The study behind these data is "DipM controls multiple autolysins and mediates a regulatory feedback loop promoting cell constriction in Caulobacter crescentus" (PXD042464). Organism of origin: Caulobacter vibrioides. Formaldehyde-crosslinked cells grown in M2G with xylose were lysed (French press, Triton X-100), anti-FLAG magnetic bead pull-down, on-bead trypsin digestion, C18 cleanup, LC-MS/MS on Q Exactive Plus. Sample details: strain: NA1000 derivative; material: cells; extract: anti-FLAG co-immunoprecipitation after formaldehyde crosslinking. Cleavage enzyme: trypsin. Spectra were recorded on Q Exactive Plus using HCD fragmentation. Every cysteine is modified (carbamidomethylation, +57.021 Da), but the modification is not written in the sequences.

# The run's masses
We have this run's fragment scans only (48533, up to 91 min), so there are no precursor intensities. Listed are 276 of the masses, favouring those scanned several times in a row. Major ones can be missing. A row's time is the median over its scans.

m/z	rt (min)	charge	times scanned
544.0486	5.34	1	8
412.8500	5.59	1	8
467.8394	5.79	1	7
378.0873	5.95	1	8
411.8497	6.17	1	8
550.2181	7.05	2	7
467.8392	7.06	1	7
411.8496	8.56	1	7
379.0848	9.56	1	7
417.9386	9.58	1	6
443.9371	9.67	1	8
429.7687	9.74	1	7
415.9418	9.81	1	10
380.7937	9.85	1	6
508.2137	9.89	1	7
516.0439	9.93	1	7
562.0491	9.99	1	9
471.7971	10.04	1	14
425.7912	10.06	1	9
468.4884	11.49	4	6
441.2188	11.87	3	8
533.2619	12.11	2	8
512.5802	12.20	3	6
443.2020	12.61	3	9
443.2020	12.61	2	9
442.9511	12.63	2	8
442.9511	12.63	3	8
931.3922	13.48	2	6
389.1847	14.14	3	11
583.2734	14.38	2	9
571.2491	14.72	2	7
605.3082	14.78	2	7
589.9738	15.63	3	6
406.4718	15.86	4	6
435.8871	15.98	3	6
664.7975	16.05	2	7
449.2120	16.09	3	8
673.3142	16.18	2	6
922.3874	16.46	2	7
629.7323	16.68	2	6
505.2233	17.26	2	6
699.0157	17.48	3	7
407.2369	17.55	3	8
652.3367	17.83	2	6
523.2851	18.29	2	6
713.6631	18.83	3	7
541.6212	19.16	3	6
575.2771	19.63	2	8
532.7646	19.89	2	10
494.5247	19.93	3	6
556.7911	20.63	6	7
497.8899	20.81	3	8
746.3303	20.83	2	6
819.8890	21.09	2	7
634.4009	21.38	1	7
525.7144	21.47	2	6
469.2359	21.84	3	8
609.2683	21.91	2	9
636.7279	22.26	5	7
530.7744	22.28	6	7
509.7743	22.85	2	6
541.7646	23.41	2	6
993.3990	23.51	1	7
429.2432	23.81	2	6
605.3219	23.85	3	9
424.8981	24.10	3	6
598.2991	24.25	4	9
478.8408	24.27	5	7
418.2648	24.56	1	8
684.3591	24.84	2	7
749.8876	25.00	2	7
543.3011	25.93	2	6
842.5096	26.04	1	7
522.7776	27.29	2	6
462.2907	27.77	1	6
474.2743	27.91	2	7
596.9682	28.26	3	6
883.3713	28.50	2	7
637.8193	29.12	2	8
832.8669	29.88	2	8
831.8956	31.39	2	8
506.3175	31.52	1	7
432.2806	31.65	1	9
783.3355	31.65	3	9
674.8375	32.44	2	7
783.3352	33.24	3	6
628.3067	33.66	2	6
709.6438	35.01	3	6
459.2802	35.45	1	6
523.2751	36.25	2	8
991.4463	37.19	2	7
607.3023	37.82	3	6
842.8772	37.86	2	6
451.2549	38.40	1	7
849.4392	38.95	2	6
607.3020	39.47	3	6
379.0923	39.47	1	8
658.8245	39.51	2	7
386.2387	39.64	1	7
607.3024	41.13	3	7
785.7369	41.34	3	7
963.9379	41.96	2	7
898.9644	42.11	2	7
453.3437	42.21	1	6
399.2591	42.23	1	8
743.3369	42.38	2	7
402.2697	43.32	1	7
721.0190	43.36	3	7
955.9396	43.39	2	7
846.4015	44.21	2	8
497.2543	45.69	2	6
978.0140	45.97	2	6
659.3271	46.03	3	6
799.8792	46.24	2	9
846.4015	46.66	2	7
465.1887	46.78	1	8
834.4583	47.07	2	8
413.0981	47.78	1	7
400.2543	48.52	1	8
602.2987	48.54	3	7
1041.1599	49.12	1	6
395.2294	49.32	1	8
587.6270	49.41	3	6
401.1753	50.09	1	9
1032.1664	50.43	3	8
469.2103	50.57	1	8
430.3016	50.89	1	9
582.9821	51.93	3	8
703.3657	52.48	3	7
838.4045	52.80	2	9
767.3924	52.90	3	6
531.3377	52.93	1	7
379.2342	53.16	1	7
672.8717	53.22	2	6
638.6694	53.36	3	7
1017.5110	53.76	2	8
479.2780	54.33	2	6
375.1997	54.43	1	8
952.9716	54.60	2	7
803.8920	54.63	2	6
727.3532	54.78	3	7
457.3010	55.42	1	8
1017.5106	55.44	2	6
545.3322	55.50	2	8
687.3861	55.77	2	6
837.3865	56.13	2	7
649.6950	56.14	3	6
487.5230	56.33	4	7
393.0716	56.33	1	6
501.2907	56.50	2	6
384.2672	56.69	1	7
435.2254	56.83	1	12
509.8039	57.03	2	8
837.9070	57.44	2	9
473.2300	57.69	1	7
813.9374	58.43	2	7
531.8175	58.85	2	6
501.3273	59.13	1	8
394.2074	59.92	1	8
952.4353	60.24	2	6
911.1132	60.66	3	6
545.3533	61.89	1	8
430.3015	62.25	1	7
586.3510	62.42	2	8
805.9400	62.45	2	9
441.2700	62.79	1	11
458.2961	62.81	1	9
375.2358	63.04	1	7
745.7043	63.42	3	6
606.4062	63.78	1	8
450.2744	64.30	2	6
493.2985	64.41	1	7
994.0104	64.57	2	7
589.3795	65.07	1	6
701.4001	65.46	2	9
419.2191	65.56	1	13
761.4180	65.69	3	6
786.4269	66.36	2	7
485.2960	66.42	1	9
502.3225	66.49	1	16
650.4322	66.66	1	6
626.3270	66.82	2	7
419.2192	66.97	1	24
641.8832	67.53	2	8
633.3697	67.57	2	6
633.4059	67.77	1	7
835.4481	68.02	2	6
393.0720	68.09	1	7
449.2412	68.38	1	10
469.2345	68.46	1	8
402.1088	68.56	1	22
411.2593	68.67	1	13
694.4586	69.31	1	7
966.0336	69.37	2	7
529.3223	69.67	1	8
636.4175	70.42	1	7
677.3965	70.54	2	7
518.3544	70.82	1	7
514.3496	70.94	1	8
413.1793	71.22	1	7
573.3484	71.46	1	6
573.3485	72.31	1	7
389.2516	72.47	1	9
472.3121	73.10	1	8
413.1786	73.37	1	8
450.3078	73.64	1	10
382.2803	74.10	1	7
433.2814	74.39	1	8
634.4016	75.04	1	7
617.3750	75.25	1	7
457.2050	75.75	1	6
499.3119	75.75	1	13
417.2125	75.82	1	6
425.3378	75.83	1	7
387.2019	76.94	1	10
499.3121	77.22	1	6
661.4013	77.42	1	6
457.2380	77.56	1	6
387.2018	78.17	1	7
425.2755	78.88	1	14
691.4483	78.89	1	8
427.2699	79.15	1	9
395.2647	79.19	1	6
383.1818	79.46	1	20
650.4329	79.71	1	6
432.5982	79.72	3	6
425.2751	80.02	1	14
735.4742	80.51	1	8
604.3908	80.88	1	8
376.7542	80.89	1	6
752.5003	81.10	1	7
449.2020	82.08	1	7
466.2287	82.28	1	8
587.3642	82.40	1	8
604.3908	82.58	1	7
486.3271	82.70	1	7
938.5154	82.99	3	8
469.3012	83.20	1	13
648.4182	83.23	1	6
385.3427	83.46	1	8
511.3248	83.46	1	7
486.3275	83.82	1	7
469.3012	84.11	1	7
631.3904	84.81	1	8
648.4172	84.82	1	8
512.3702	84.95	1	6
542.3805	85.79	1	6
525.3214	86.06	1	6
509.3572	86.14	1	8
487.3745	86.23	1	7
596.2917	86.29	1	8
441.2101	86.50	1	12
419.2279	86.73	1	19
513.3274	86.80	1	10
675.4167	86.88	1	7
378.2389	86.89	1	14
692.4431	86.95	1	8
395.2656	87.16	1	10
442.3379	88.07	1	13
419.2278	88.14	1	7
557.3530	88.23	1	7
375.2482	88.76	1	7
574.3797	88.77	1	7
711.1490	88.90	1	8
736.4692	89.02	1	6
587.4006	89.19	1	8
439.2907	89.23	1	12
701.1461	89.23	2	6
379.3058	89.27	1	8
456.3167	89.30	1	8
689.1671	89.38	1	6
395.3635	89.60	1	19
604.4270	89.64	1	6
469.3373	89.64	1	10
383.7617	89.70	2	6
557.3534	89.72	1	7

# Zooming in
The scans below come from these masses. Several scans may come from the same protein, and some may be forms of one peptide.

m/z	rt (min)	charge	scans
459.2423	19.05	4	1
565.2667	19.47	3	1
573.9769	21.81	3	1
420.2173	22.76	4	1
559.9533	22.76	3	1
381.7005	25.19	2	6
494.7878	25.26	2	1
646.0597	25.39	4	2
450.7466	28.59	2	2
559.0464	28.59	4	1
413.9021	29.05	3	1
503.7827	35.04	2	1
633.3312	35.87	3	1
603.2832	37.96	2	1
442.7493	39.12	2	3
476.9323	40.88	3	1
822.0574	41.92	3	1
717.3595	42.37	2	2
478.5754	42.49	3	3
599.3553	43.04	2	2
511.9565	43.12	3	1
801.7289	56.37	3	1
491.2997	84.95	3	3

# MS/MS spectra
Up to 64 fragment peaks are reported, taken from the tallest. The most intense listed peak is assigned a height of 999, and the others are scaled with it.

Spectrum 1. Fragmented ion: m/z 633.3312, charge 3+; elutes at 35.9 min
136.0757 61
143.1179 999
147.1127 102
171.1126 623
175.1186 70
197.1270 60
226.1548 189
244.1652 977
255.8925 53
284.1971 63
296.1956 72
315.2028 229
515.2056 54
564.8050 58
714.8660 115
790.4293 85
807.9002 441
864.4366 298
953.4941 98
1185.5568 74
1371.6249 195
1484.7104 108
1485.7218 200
Annotated peaks: 147.1127 [y(1) +K], 244.1652 [y(2) +P], 315.2028 [y(3) +A], 564.8050 [y(10)^2], 714.8660 [y(13)^2 +GGW], 807.9002 [y(15)^2 +GE], 864.4366 [y(16)^2 +L], 171.1126 [b(2) +AV], 284.1971 [b(3) +L], 1371.6249 [b(13)], 226.1548 [y(2)-18], 143.1179 [a(2)]
Proposed sequence: AVLGEGGWSQDRDVIAPK
Probability: 90%
Other contenders: none close
From: FAD/FMN-containing dehydrogenase (CCNA_03500, A0A0H3CD86)

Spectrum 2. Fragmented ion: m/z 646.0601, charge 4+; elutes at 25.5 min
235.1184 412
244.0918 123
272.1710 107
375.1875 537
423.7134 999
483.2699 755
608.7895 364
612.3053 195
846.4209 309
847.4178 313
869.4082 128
Annotated peaks: 272.1710 [y(2) +PR], 483.2699 [y(4) +PN], 612.3053 [y(5) +E], 375.1875 [y(6)^2 +H], 846.4209 [y(7) +P], 423.7134 [y(7)^2], 608.7895 [b(11)^2], 244.0918 [b(3)-18], 235.1184 [internal PH], 847.4178 [y(7) isotope]
Proposed sequence: SSSFNTGRIEHIYQDPHEPNPR
Probability: 90%
Other contenders: none close
From: GDP-mannose 4,6-dehydratase (gmd, A0A0H3C5Y5)

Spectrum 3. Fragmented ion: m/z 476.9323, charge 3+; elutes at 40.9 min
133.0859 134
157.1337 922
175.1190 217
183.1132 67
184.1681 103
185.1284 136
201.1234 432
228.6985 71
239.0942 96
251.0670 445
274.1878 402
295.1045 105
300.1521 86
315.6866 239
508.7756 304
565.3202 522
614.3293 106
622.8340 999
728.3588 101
Annotated peaks: 175.1190 [y(1) +R], 274.1878 [y(2) +V], 315.6866 [y(5)^2 +RAE], 508.7756 [y(9)^2], 565.3202 [y(10)^2 +L], 622.8340 [y(11)^2 +D], 185.1284 [b(2) +AL], 300.1521 [b(3) +D], 157.1337 [a(2)], 183.1132 [internal LS-18], 201.1234 [internal LS]
Proposed sequence: ALDLSALDRAEVR
Probability: 99%
Other contenders: none close
From: Cytidylate kinase (cmk, B8H6A7)

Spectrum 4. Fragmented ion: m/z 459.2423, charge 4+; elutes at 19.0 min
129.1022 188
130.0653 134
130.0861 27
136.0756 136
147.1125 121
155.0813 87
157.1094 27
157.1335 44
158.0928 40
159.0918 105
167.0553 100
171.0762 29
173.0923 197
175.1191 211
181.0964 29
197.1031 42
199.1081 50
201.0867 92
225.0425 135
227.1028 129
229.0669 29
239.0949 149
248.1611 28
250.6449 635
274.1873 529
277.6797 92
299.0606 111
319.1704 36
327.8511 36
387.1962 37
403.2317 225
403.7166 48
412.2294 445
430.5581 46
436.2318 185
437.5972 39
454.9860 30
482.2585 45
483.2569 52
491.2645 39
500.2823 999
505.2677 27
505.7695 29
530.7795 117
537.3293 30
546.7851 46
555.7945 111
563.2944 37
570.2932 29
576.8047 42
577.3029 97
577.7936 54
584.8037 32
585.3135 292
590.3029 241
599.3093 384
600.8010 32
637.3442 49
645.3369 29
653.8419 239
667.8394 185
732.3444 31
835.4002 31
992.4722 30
Annotated peaks: 175.1191 [y(1) +R], 274.1873 [y(2) +V], 403.2317 [y(3) +E], 500.2823 [y(4) +P], 250.6449 [y(4)^2], 637.3442 [y(5) +H], 319.1704 [y(5)^2], 277.6797 [b(5)^2], 412.2294 [b(8)^2 +PGD], 505.2677 [b(9)^2 +W], 555.7945 [b(10)^2 +T], 599.3093 [b(11)^2 +S], 667.8394 [b(12)^2 +H], 157.1094 [y(1)-18], 158.0928 [y(1)-17], 483.2569 [y(4)-17], 197.1031 [b(2)-17], 537.3293 [b(5)-17], 403.7166 [b(8)-17^2], 546.7851 [b(10)-18^2], 590.3029 [b(11)-18^2], 454.9860 [precursor-17^4], 155.0813 [internal PG], 199.1081 [internal PE-28], 227.1028 [internal PE], 159.0918 [Imm-W], 505.7695 [b(9)^2 isotope]
Proposed sequence: RGLARPGDWTSHPEVR
Probability: 99%
Other contenders: none close
From: Dihydroorotase (CCNA_00392, A0A0H3C5S1)

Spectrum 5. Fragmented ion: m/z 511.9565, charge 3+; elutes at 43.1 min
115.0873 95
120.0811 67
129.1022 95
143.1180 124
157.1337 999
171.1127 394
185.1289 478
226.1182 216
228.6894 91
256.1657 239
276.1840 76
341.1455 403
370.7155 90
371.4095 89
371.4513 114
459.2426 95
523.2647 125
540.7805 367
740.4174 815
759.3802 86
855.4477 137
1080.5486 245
Annotated peaks: 459.2426 [y(3) +FHR], 740.4174 [y(6) +PAL], 370.7155 [y(6)^2], 855.4477 [y(7) +D], 1080.5486 [y(9) +PQ], 540.7805 [y(9)^2], 185.1289 [b(2) +AI], 256.1657 [b(3) +A], 157.1337 [a(2)], 143.1180 [internal AV-28], 171.1127 [internal AV], 226.1182 [internal PQ], 341.1455 [internal PQD], 120.0811 [Imm-F]
Proposed sequence: AIAVVPQDPALFHR
Probability: 90%
Other contenders: none close
From: Multidrug resistance ABC transporter, ATP-binding and permease components (CCNA_03533, A0A0H3CF72)

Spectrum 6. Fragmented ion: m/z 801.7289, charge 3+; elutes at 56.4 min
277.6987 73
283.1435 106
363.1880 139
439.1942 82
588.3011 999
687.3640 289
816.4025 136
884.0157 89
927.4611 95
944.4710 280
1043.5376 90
Annotated peaks: 363.1880 [y(3) +SEK], 588.3011 [y(5) +PQ], 687.3640 [y(6) +V], 816.4025 [y(7) +E], 944.4710 [y(8) +Q], 1043.5376 [y(9) +V], 439.1942 [b(3) +FYQ], 283.1435 [a(2)]
Proposed sequence: FYQASTSELYGLVQEVPQSEK
Probability: 90%
Other contenders: none close
From: GDP-mannose 4,6-dehydratase (gmd, A0A0H3C5Y5)

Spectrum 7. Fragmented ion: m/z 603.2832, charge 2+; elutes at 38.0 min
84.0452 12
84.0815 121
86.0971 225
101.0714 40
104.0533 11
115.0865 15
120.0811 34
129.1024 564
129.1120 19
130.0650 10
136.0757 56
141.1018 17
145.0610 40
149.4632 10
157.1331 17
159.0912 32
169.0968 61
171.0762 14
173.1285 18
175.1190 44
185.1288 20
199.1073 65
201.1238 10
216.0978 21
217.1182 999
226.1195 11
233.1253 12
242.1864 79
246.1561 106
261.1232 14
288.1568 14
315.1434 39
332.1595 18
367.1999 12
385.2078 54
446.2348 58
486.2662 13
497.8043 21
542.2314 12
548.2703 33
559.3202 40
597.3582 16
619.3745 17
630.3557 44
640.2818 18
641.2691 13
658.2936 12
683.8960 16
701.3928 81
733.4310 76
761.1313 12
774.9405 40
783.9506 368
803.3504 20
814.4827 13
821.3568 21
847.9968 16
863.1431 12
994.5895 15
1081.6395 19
Annotated peaks: 217.1182 [y(2) +PT], 288.1568 [y(3) +A], 385.2078 [y(4) +P], 548.2703 [y(5) +Y], 145.0610 [b(2) +SG], 216.0978 [b(3) +A], 658.2936 [b(7)], 821.3568 [b(8) +Y], 199.1073 [y(2)-18], 367.1999 [y(4)-18], 640.2818 [b(7)-18], 641.2691 [b(7)-17], 803.3504 [b(8)-18], 315.1434 [internal GWA], 332.1595 [internal AYP], 84.0452 [Imm-Q-17], 101.0714 [Imm-Q], 136.0757 [Imm-Y], 159.0912 [Imm-W]
Proposed sequence: SGAQGWAYPAPT
Probability: 99%
Other contenders: none close
From: Superoxide dismutase (CCNA_03672, A0A0H3CDZ7)
Further peaks fit a co-eluting peptide: LKTVERPAVIAAIAEAR, 3+, precursor 603.36. Ions: 175.1190 [y(1)], 242.1864 [b(2)], 246.1561 [y(2)], 446.2348 [y(4)], 559.3202 [y(5)], 630.3557 [y(6)], 701.3928 [y(7)], 814.4827 [y(8)], 1081.6395 [y(11)]

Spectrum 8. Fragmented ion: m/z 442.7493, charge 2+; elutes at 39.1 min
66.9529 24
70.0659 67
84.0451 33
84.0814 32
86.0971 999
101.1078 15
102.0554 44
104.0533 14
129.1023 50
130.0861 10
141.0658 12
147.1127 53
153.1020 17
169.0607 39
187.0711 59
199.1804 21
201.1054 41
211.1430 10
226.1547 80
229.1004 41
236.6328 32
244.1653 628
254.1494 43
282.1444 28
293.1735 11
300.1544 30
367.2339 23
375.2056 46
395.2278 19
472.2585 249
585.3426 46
Annotated peaks: 147.1127 [y(1) +K], 244.1653 [y(2) +P], 375.2056 [y(3) +M], 472.2585 [y(4) +P], 236.6328 [y(4)^2], 585.3426 [y(5) +L], 293.1735 [y(5)^2], 187.0711 [b(2) +EG], 300.1544 [b(3) +L], 129.1023 [y(1)-18], 130.0861 [y(1)-17], 226.1547 [y(2)-18], 169.0607 [b(2)-18], 282.1444 [b(3)-18], 395.2278 [b(4)-18], 102.0554 [a(1)], 201.1054 [internal PM-28], 211.1430 [internal LP], 229.1004 [internal PM], 70.0659 [Imm-P], 84.0451 [Imm-E-18], 84.0814 [Imm-K-17], 86.0971 [Imm-L/I], 101.1078 [Imm-K], 104.0533 [Imm-M]
Proposed sequence: EGLLPMPK
Probability: 99%
Other contenders: none close
From: Small ribosomal subunit protein bS21 (rpsU, Q9A3A7)

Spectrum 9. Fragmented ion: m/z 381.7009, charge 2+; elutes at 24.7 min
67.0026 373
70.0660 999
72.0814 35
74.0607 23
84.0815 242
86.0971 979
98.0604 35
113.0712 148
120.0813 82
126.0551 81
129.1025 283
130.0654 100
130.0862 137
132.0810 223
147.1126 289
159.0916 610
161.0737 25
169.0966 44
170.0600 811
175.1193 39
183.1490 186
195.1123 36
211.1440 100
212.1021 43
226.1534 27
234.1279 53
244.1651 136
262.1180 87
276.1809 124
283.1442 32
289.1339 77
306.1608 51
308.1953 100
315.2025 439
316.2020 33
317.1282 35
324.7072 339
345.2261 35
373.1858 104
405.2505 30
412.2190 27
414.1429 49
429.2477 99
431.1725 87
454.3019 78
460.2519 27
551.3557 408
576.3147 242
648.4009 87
Annotated peaks: no assignments
Proposed sequence: none found

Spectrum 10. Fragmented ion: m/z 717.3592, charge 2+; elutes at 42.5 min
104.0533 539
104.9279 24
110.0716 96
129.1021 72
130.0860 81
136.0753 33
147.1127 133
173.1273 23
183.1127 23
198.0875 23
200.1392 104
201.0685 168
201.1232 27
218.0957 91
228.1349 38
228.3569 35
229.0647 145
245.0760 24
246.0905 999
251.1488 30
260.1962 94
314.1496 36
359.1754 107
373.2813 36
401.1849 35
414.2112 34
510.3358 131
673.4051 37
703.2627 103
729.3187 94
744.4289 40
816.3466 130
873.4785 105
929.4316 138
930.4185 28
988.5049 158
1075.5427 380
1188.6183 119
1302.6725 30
Annotated peaks: 147.1127 [y(1) +K], 260.1962 [y(2) +I], 373.2813 [y(3) +L], 510.3358 [y(4) +H], 673.4051 [y(5) +Y], 744.4289 [y(6) +A], 873.4785 [y(7) +E], 988.5049 [y(8) +D], 1075.5427 [y(9) +S], 1188.6183 [y(10) +L], 1302.6725 [y(11) +N], 246.0905 [b(2) +MN], 359.1754 [b(3) +L], 129.1021 [y(1)-18], 130.0860 [y(1)-17], 229.0647 [b(2)-17], 218.0957 [a(2)], 173.1273 [internal LS-28], 183.1127 [internal LS-18], 200.1392 [internal NL-28], 201.1232 [internal LS], 228.1349 [internal NL], 245.0760 [internal DE], 251.1488 [internal HL], 414.2112 [internal YHL], 104.0533 [Imm-M], 110.0716 [Imm-H], 136.0753 [Imm-Y]
Proposed sequence: MNLSDEAYHLIK
Probability: 99%
Other contenders: none close
From: Transcription termination/antitermination protein NusG (nusG, A0A0H3CCY8)

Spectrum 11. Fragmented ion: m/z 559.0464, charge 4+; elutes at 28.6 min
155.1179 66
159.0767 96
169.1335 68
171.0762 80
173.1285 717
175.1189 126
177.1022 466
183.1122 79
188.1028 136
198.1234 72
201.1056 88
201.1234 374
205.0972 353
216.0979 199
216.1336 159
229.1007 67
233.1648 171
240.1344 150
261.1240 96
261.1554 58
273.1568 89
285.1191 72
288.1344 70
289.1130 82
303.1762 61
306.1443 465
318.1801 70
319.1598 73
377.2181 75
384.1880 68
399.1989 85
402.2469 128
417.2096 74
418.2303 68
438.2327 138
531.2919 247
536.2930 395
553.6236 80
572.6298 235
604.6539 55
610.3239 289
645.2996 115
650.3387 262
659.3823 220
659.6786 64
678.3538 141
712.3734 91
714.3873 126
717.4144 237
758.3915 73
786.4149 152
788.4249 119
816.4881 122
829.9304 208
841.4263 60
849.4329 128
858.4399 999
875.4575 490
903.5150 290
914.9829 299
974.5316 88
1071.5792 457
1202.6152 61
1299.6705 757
Annotated peaks: 175.1189 [y(1) +R], 303.1762 [y(2) +Q], 402.2469 [y(3) +V], 531.2919 [y(4) +E], 659.3823 [y(5) +K], 788.4249 [y(6) +E], 875.4575 [y(7) +S], 438.2327 [y(7)^2], 974.5316 [y(8) +V], 1071.5792 [y(9) +P], 536.2930 [y(9)^2], 1202.6152 [y(10) +M], 1299.6705 [y(11) +P], 650.3387 [y(11)^2], 714.3873 [y(12)^2 +K], 786.4149 [y(14)^2 +GS], 829.9304 [y(15)^2 +S], 553.6236 [y(15)^3], 858.4399 [y(16)^2 +G], 572.6298 [y(16)^3], 914.9829 [y(17)^2 +L], 610.3239 [y(17)^3], 678.3538 [y(19)^3 +GF], 201.1234 [b(2) +VT], 849.4329 [y(16)-18^2], 183.1122 [b(2)-18], 240.1344 [b(3)-18], 173.1285 [a(2)], 159.0767 [internal TG], 177.1022 [internal GF-28], 198.1234 [internal SK-18], 201.1056 [internal PM-28], 205.0972 [internal GF], 216.1336 [internal SK], 229.1007 [internal PM], 273.1568 [internal GSK], 288.1344 [internal TGF-18], 289.1130 [internal GSGS], 306.1443 [internal TGF], 318.1801 [internal GFL]
Proposed sequence: VTGFLGSGSKPMPVSEKEVQR
Probability: 99%
Other contenders: none close
From: Transcription termination/antitermination protein NusG (nusG, A0A0H3CCY8)
Further peaks fit a co-eluting peptide: NTSVSVLVDGK, 2+, precursor 559.81. Ions: 216.0979 [b(2)], 319.1598 [y(3)], 418.2303 [y(4)], 717.4144 [y(7)], 816.4881 [y(8)], 903.5150 [y(9)]

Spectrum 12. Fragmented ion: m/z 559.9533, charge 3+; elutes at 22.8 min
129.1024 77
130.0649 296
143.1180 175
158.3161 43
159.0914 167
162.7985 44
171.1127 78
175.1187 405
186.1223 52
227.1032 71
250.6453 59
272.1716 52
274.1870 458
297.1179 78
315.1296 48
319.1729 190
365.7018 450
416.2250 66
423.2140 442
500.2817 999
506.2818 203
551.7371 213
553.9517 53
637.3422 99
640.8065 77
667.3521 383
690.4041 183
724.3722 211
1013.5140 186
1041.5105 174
Relative to scan 4, the neutral mass is about 156.10 Da lighter. Recurring here: scan 4's y(1), y(2), y(4), y(4)^2, y(5) and y(5)^2.
Annotated peaks: 175.1187 [y(1) +R], 274.1870 [y(2) +V], 500.2817 [y(4) +PE], 250.6453 [y(4)^2], 637.3422 [y(5) +H], 319.1729 [y(5)^2], 724.3722 [y(6) +S], 640.8065 [y(11)^2], 171.1127 [b(2) +GL], 667.3521 [b(7)], 1041.5105 [b(10) +WTS], 143.1180 [a(2)], 1013.5140 [a(10)], 553.9517 [precursor-18^3], 227.1032 [internal PE], 159.0914 [Imm-W]
Proposed sequence: GLARPGDWTSHPEVR
Probability: 99%
Other contenders: none close
From: Dihydroorotase (CCNA_00392, A0A0H3C5S1)

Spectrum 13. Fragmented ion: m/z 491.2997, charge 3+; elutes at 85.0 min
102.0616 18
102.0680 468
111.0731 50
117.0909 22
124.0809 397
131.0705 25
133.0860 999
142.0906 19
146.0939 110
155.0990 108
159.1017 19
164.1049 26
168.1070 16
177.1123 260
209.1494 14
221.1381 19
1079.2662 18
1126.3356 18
Annotated peaks: no assignments
Proposed sequence: no peptide assigned

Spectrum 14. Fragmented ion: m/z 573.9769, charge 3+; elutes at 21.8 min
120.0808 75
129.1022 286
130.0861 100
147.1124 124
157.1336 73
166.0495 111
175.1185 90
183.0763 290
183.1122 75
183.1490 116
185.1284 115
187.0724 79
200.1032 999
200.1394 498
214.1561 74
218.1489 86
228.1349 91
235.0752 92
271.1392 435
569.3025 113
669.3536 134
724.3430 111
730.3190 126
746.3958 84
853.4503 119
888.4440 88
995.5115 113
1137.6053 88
Annotated peaks: 147.1124 [y(1) +K], 218.1489 [y(2) +A], 853.4503 [y(8)], 1137.6053 [y(12)], 569.3025 [y(12)^2], 200.1032 [b(2) +AQ], 271.1392 [b(3) +A], 129.1022 [y(1)-18], 130.0861 [y(1)-17], 200.1394 [y(2)-18], 183.0763 [b(2)-17], 157.1336 [internal AI-28], 185.1284 [internal AI]
Proposed sequence: AQAIAQAAAAHAAVEQAK
Probability: 90%
Other contenders: none close
From: Multidrug resistance protein A, efflux pump (CCNA_03830, A0A0H3CCL9)

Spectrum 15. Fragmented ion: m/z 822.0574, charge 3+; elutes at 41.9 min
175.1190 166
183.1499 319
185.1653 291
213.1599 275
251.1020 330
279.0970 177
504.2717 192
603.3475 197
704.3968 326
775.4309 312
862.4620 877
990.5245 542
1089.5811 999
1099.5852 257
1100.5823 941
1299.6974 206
Annotated peaks: 175.1190 [y(1) +R], 504.2717 [y(4) +TVE], 603.3475 [y(5) +V], 704.3968 [y(6) +T], 775.4309 [y(7) +A], 862.4620 [y(8) +S], 990.5245 [y(9) +Q], 1089.5811 [y(10) +V], 279.0970 [b(2) +DY], 251.1020 [a(2)], 185.1653 [internal IV-28], 213.1599 [internal IV]
Proposed sequence: DYSNDGGGTPSNPIVQSATVTVER
Probability: 90%
Other contenders: none close
From: Uncharacterized protein (CCNA_00589, A0A0H3C658)

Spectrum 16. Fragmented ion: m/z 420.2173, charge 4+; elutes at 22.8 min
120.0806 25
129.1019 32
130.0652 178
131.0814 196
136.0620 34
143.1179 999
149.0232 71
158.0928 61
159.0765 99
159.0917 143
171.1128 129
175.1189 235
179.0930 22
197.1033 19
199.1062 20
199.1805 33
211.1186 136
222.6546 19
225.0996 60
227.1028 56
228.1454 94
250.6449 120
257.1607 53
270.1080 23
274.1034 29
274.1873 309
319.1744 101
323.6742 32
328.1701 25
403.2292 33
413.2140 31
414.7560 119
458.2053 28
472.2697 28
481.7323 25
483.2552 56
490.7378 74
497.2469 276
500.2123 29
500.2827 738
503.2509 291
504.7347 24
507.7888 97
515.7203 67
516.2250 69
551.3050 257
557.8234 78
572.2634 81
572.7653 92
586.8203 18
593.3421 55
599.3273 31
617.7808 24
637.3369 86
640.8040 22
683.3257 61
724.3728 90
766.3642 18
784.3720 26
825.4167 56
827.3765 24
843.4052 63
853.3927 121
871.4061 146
Same neutral mass as scan 12, at another charge and at about the same time. Recurring here: scan 12's y(1), y(2), y(4), y(4)^2, y(5), y(5)^2, y(6) and y(11)^2.
Annotated peaks: 175.1189 [y(1) +R], 274.1873 [y(2) +V], 403.2292 [y(3) +E], 500.2827 [y(4) +P], 250.6449 [y(4)^2], 637.3369 [y(5) +H], 319.1744 [y(5)^2], 724.3728 [y(6) +S], 825.4167 [y(7) +T], 413.2140 [y(7)^2], 640.8040 [y(11)^2], 503.2509 [y(13)^3 +AR], 171.1128 [b(2) +GL], 158.0928 [y(1)-17], 257.1607 [y(2)-17], 483.2552 [y(4)-17], 497.2469 [y(8)-18^2], 143.1179 [a(2)], 197.1033 [internal SH-28], 199.1062 [internal PE-28], 225.0996 [internal SH], 227.1028 [internal PE], 228.1454 [internal AR], 270.1080 [internal PGD], 159.0917 [Imm-W]
Proposed sequence: GLARPGDWTSHPEVR
Probability: 99%
Other contenders: none close
From: Dihydroorotase (CCNA_00392, A0A0H3C5S1)

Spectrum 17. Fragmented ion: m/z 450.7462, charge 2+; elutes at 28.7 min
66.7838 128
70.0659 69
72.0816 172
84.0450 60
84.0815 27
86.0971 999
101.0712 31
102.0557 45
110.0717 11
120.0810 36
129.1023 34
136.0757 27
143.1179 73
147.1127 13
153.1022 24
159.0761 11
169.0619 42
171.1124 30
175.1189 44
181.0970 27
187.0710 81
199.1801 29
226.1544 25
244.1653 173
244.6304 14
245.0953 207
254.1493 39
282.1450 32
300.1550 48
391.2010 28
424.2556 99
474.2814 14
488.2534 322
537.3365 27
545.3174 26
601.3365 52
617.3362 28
Relative to scan 8, the neutral mass is about 15.99 Da heavier. The peaks in common include that scan's b(2), b(3), y(1) and y(2). Shifted by that mass, divided by the ion's charge: scan 8's y(3) to 391.2010, y(4) to 488.2534, y(4)^2 to 244.6304, y(5) to 601.3365.
Annotated peaks: 147.1127 [y(1) +K], 244.1653 [y(2) +P], 391.2010 [y(3) +M[Oxidation]], 488.2534 [y(4) +P], 244.6304 [y(4)^2], 601.3365 [y(5) +L], 187.0710 [b(2) +EG], 300.1550 [b(3) +L], 129.1023 [y(1)-18], 226.1544 [y(2)-18], 424.2556 [y(4)-64], 537.3365 [y(5)-64], 169.0619 [b(2)-18], 282.1450 [b(3)-18], 102.0557 [a(1)], 159.0761 [a(2)], 143.1179 [internal GL-28], 171.1124 [internal GL], 245.0953 [internal PM[Oxidation]], 70.0659 [Imm-P], 84.0450 [Imm-E-18], 84.0815 [Imm-K-17], 86.0971 [Imm-L/I]
Proposed sequence: EGLLPM[Oxidation]PK
Probability: 99%
Other contenders: none close
From: Small ribosomal subunit protein bS21 (rpsU, Q9A3A7)

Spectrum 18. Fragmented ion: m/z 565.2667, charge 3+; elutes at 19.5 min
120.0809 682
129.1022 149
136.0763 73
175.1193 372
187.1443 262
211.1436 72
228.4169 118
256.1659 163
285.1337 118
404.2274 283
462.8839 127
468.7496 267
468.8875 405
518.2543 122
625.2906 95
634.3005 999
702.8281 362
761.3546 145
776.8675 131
Annotated peaks: 175.1193 [y(1) +R], 404.2274 [y(6)^2], 468.7496 [y(7)^2 +E], 634.3005 [y(10)^2 +SED], 702.8281 [y(11)^2 +H], 468.8875 [y(11)^3], 625.2906 [y(10)-18^2], 285.1337 [internal FH], 120.0809 [Imm-F], 136.0763 [Imm-Y]
Proposed sequence: AAFHSEDEYRLAER
Probability: 90%
Other contenders: none close
From: Dihydroorotase (CCNA_00392, A0A0H3C5S1)

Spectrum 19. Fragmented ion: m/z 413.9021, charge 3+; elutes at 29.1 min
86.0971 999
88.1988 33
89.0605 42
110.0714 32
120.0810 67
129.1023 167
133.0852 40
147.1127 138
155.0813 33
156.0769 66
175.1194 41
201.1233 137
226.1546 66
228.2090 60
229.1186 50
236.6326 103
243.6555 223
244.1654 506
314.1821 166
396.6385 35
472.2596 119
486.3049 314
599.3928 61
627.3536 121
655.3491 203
Against scan 8, this peptide measures about 355.20 Da heavier. The peaks in common include that scan's y(1), y(2), y(4) and y(4)^2. Moved by the same mass: scan 8's b(3) to 655.3491 (b(6) here).
Annotated peaks: 147.1127 [y(1) +K], 244.1654 [y(2) +P], 472.2596 [y(4) +PM], 236.6326 [y(4)^2], 655.3491 [b(6)], 129.1023 [y(1)-18], 226.1546 [y(2)-18], 627.3536 [a(6)], 86.0971 [Imm-L/I]
Proposed sequence: AQREGLLPMPK
Probability: 90%
Other contenders: none close
From: Small ribosomal subunit protein bS21 (rpsU, Q9A3A7)

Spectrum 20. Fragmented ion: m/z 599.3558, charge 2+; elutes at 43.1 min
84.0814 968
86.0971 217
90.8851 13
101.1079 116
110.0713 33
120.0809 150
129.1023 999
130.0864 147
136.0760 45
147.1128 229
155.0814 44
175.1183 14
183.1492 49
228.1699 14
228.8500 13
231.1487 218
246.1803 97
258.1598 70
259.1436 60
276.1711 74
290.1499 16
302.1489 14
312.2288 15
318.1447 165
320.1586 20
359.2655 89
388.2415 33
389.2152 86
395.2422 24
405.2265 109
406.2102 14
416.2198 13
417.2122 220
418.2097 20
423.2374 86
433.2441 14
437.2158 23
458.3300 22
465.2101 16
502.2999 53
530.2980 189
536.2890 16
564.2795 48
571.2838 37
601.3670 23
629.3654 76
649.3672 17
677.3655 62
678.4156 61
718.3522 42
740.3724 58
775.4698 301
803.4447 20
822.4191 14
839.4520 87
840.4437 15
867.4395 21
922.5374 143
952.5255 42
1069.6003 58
Annotated peaks: 147.1128 [y(1) +K], 246.1803 [y(2) +V], 359.2655 [y(3) +L], 458.3300 [y(4) +V], 678.4156 [y(6) +GY], 775.4698 [y(7) +P], 388.2415 [y(7)^2], 922.5374 [y(8) +F], 1069.6003 [y(9) +F], 276.1711 [b(2) +KF], 423.2374 [b(3) +F], 740.3724 [b(6) +PGY], 839.4520 [b(7) +V], 952.5255 [b(8) +L], 129.1023 [y(1)-18], 130.0864 [y(1)-17], 228.1699 [y(2)-18], 258.1598 [b(2)-18], 259.1436 [b(2)-17], 405.2265 [b(3)-18], 406.2102 [b(3)-17], 822.4191 [b(7)-17], 101.1079 [a(1)], 395.2422 [a(3)], 302.1489 [internal FPG], 312.2288 [internal VLV], 318.1447 [internal PGY], 320.1586 [internal GYV], 417.2122 [internal PGYV], 433.2441 [internal GYVL], 465.2101 [internal FPGY], 530.2980 [internal PGYVL], 629.3654 [internal PGYVLV], 84.0814 [Imm-K-17], 86.0971 [Imm-L/I], 120.0809 [Imm-F], 136.0760 [Imm-Y]
Proposed sequence: KFFPGYVLVK
Probability: 99%
Other contenders: none close
From: Transcription termination/antitermination protein NusG (nusG, A0A0H3CCY8)

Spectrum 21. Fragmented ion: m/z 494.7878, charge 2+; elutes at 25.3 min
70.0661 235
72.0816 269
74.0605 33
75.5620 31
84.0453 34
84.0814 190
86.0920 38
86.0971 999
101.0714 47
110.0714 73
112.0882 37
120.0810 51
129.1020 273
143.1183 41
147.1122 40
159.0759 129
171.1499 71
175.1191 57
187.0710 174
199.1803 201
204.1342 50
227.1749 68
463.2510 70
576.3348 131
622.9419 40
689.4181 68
Annotated peaks: 147.1122 [y(1) +K], 463.2510 [y(4) +STQ], 576.3348 [y(5) +L], 689.4181 [y(6) +L], 187.0710 [b(2) +GE], 129.1020 [y(1)-18], 159.0759 [a(2)], 199.1803 [internal IL-28], 227.1749 [internal IL], 74.0605 [Imm-T], 84.0453 [Imm-E-18], 84.0814 [Imm-K-17], 86.0971 [Imm-L/I], 101.0714 [Imm-Q]
Proposed sequence: GEILLSTQK
Probability: 99%
Other contenders: none close
From: FAD/FMN-containing dehydrogenase (CCNA_03500, A0A0H3CD86)

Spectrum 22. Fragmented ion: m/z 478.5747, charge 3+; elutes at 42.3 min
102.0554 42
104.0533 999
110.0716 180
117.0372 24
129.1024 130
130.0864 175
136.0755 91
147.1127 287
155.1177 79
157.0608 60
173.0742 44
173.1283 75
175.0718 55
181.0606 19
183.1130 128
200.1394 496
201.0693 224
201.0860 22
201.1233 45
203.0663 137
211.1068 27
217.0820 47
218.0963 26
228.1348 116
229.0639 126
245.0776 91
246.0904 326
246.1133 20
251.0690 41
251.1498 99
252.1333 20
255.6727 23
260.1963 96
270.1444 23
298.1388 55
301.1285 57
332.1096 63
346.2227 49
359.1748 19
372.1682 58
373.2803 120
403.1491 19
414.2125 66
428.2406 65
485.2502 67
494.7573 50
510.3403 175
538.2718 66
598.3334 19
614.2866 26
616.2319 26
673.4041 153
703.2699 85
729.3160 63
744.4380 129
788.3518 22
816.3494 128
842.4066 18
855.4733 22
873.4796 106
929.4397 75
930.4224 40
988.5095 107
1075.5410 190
The same neutral mass as scan 10, at another charge and at about the same time. The peaks in common include that scan's y(2), y(3), y(4), y(5), y(6), y(7), y(8) and y(9).
Annotated peaks: 147.1127 [y(1) +K], 260.1963 [y(2) +I], 373.2803 [y(3) +L], 510.3403 [y(4) +H], 255.6727 [y(4)^2], 673.4041 [y(5) +Y], 744.4380 [y(6) +A], 873.4796 [y(7) +E], 988.5095 [y(8) +D], 494.7573 [y(8)^2], 1075.5410 [y(9) +S], 538.2718 [y(9)^2], 246.0904 [b(2) +MN], 359.1748 [b(3) +L], 129.1024 [y(1)-18], 130.0864 [y(1)-17], 855.4733 [y(7)-18], 428.2406 [y(7)-18^2], 229.0639 [b(2)-17], 218.0963 [a(2)], 173.1283 [internal LS-28], 175.0718 [internal SD-28], 183.1130 [internal LS-18], 200.1394 [internal NL-28], 201.0860 [internal EA], 201.1233 [internal LS], 203.0663 [internal SD], 217.0820 [internal DE-28], 228.1348 [internal NL], 245.0776 [internal DE], 251.1498 [internal HL], 301.1285 [internal YH], 332.1096 [internal SDE], 372.1682 [internal AYH], 414.2125 [internal YHL], 485.2502 [internal AYHL], 102.0554 [Imm-E], 104.0533 [Imm-M], 110.0716 [Imm-H], 136.0755 [Imm-Y]
Proposed sequence: MNLSDEAYHLIK
Probability: 99%
Other contenders: none close
From: Transcription termination/antitermination protein NusG (nusG, A0A0H3CCY8)

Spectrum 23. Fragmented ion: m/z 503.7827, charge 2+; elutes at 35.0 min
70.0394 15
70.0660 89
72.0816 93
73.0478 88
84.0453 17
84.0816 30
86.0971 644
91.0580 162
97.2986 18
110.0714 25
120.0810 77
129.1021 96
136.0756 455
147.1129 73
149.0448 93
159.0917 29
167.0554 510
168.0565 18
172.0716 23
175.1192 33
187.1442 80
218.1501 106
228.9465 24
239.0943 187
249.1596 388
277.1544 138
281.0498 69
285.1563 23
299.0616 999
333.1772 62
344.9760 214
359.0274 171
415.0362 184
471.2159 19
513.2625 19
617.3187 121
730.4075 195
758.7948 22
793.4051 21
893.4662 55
Annotated peaks: 147.1129 [y(1) +K], 218.1501 [y(2) +A], 333.1772 [y(3) +D], 617.3187 [y(6) +GNL], 730.4075 [y(7) +L], 893.4662 [y(8) +Y], 277.1544 [b(2) +LY], 129.1021 [y(1)-18], 249.1596 [a(2)], 285.1563 [internal LGN], 84.0816 [Imm-K-17], 86.0971 [Imm-L/I], 136.0756 [Imm-Y]
Proposed sequence: LYLGNLDAK
Probability: 99%
Other contenders: none close
From: GDP-mannose 4,6-dehydratase (gmd, A0A0H3C5Y5)

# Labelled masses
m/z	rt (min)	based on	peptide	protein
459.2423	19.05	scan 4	RGLARPGDWTSHPEVR	Dihydroorotase (A0A0H3C5S1)
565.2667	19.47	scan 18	AAFHSEDEYRLAER	Dihydroorotase (A0A0H3C5S1)
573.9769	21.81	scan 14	AQAIAQAAAAHAAVEQAK	Multidrug resistance protein A, efflux pump (A0A0H3CCL9)
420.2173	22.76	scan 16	GLARPGDWTSHPEVR	Dihydroorotase (A0A0H3C5S1)
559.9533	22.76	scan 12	GLARPGDWTSHPEVR	Dihydroorotase (A0A0H3C5S1)
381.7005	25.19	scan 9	no label	-
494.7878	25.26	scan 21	GEILLSTQK	FAD/FMN-containing dehydrogenase (A0A0H3CD86)
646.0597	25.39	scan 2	SSSFNTGRIEHIYQDPHEPNPR	gmd
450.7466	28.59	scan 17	EGLLPM[Oxidation]PK	rpsU
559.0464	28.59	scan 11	VTGFLGSGSKPMPVSEKEVQR	nusG
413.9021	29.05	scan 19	AQREGLLPMPK	rpsU
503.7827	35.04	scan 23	LYLGNLDAK	gmd
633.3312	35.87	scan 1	AVLGEGGWSQDRDVIAPK	FAD/FMN-containing dehydrogenase (A0A0H3CD86)
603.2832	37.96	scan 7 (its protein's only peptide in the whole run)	SGAQGWAYPAPT	Superoxide dismutase (A0A0H3CDZ7) (rests on one peptide)
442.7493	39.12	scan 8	EGLLPMPK	rpsU
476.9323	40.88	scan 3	ALDLSALDRAEVR	cmk
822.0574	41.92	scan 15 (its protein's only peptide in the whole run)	DYSNDGGGTPSNPIVQSATVTVER	Uncharacterized protein (A0A0H3C658) (rests on one peptide)
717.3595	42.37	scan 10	MNLSDEAYHLIK	nusG
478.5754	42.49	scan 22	MNLSDEAYHLIK	nusG
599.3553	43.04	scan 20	KFFPGYVLVK	nusG
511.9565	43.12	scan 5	AIAVVPQDPALFHR	Multidrug resistance ABC transporter, ATP-binding and permease components (A0A0H3CF72)
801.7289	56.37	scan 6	FYQASTSELYGLVQEVPQSEK	gmd
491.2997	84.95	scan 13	no label	-

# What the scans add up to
- Scans 1 and 21: 2 peptides of FAD/FMN-containing dehydrogenase (CCNA_03500, A0A0H3CD86). These scans cover residues 15-32 and 87-95 of its 469 residues.
- Scans 2, 6 and 23: 3 peptides of GDP-mannose 4,6-dehydratase (gmd, A0A0H3C5Y5). These scans cover residues 41-62, 133-153 and 221-229 of its 358 residues.
- Scans 4, 12, 16 and 18: 3 peptides of Dihydroorotase (CCNA_00392, A0A0H3C5S1). These scans cover residues 178-207 of its 444 residues.
- Scans 8, 17 and 19: 2 peptides of Small ribosomal subunit protein bS21 (rpsU, Q9A3A7). These scans cover residues 73-83 of its 87 residues.
- Scans 10, 11, 20 and 22: 3 peptides of Transcription termination/antitermination protein NusG (nusG, A0A0H3CCY8). These scans cover residues 67-88 and 93-113 of its 185 residues.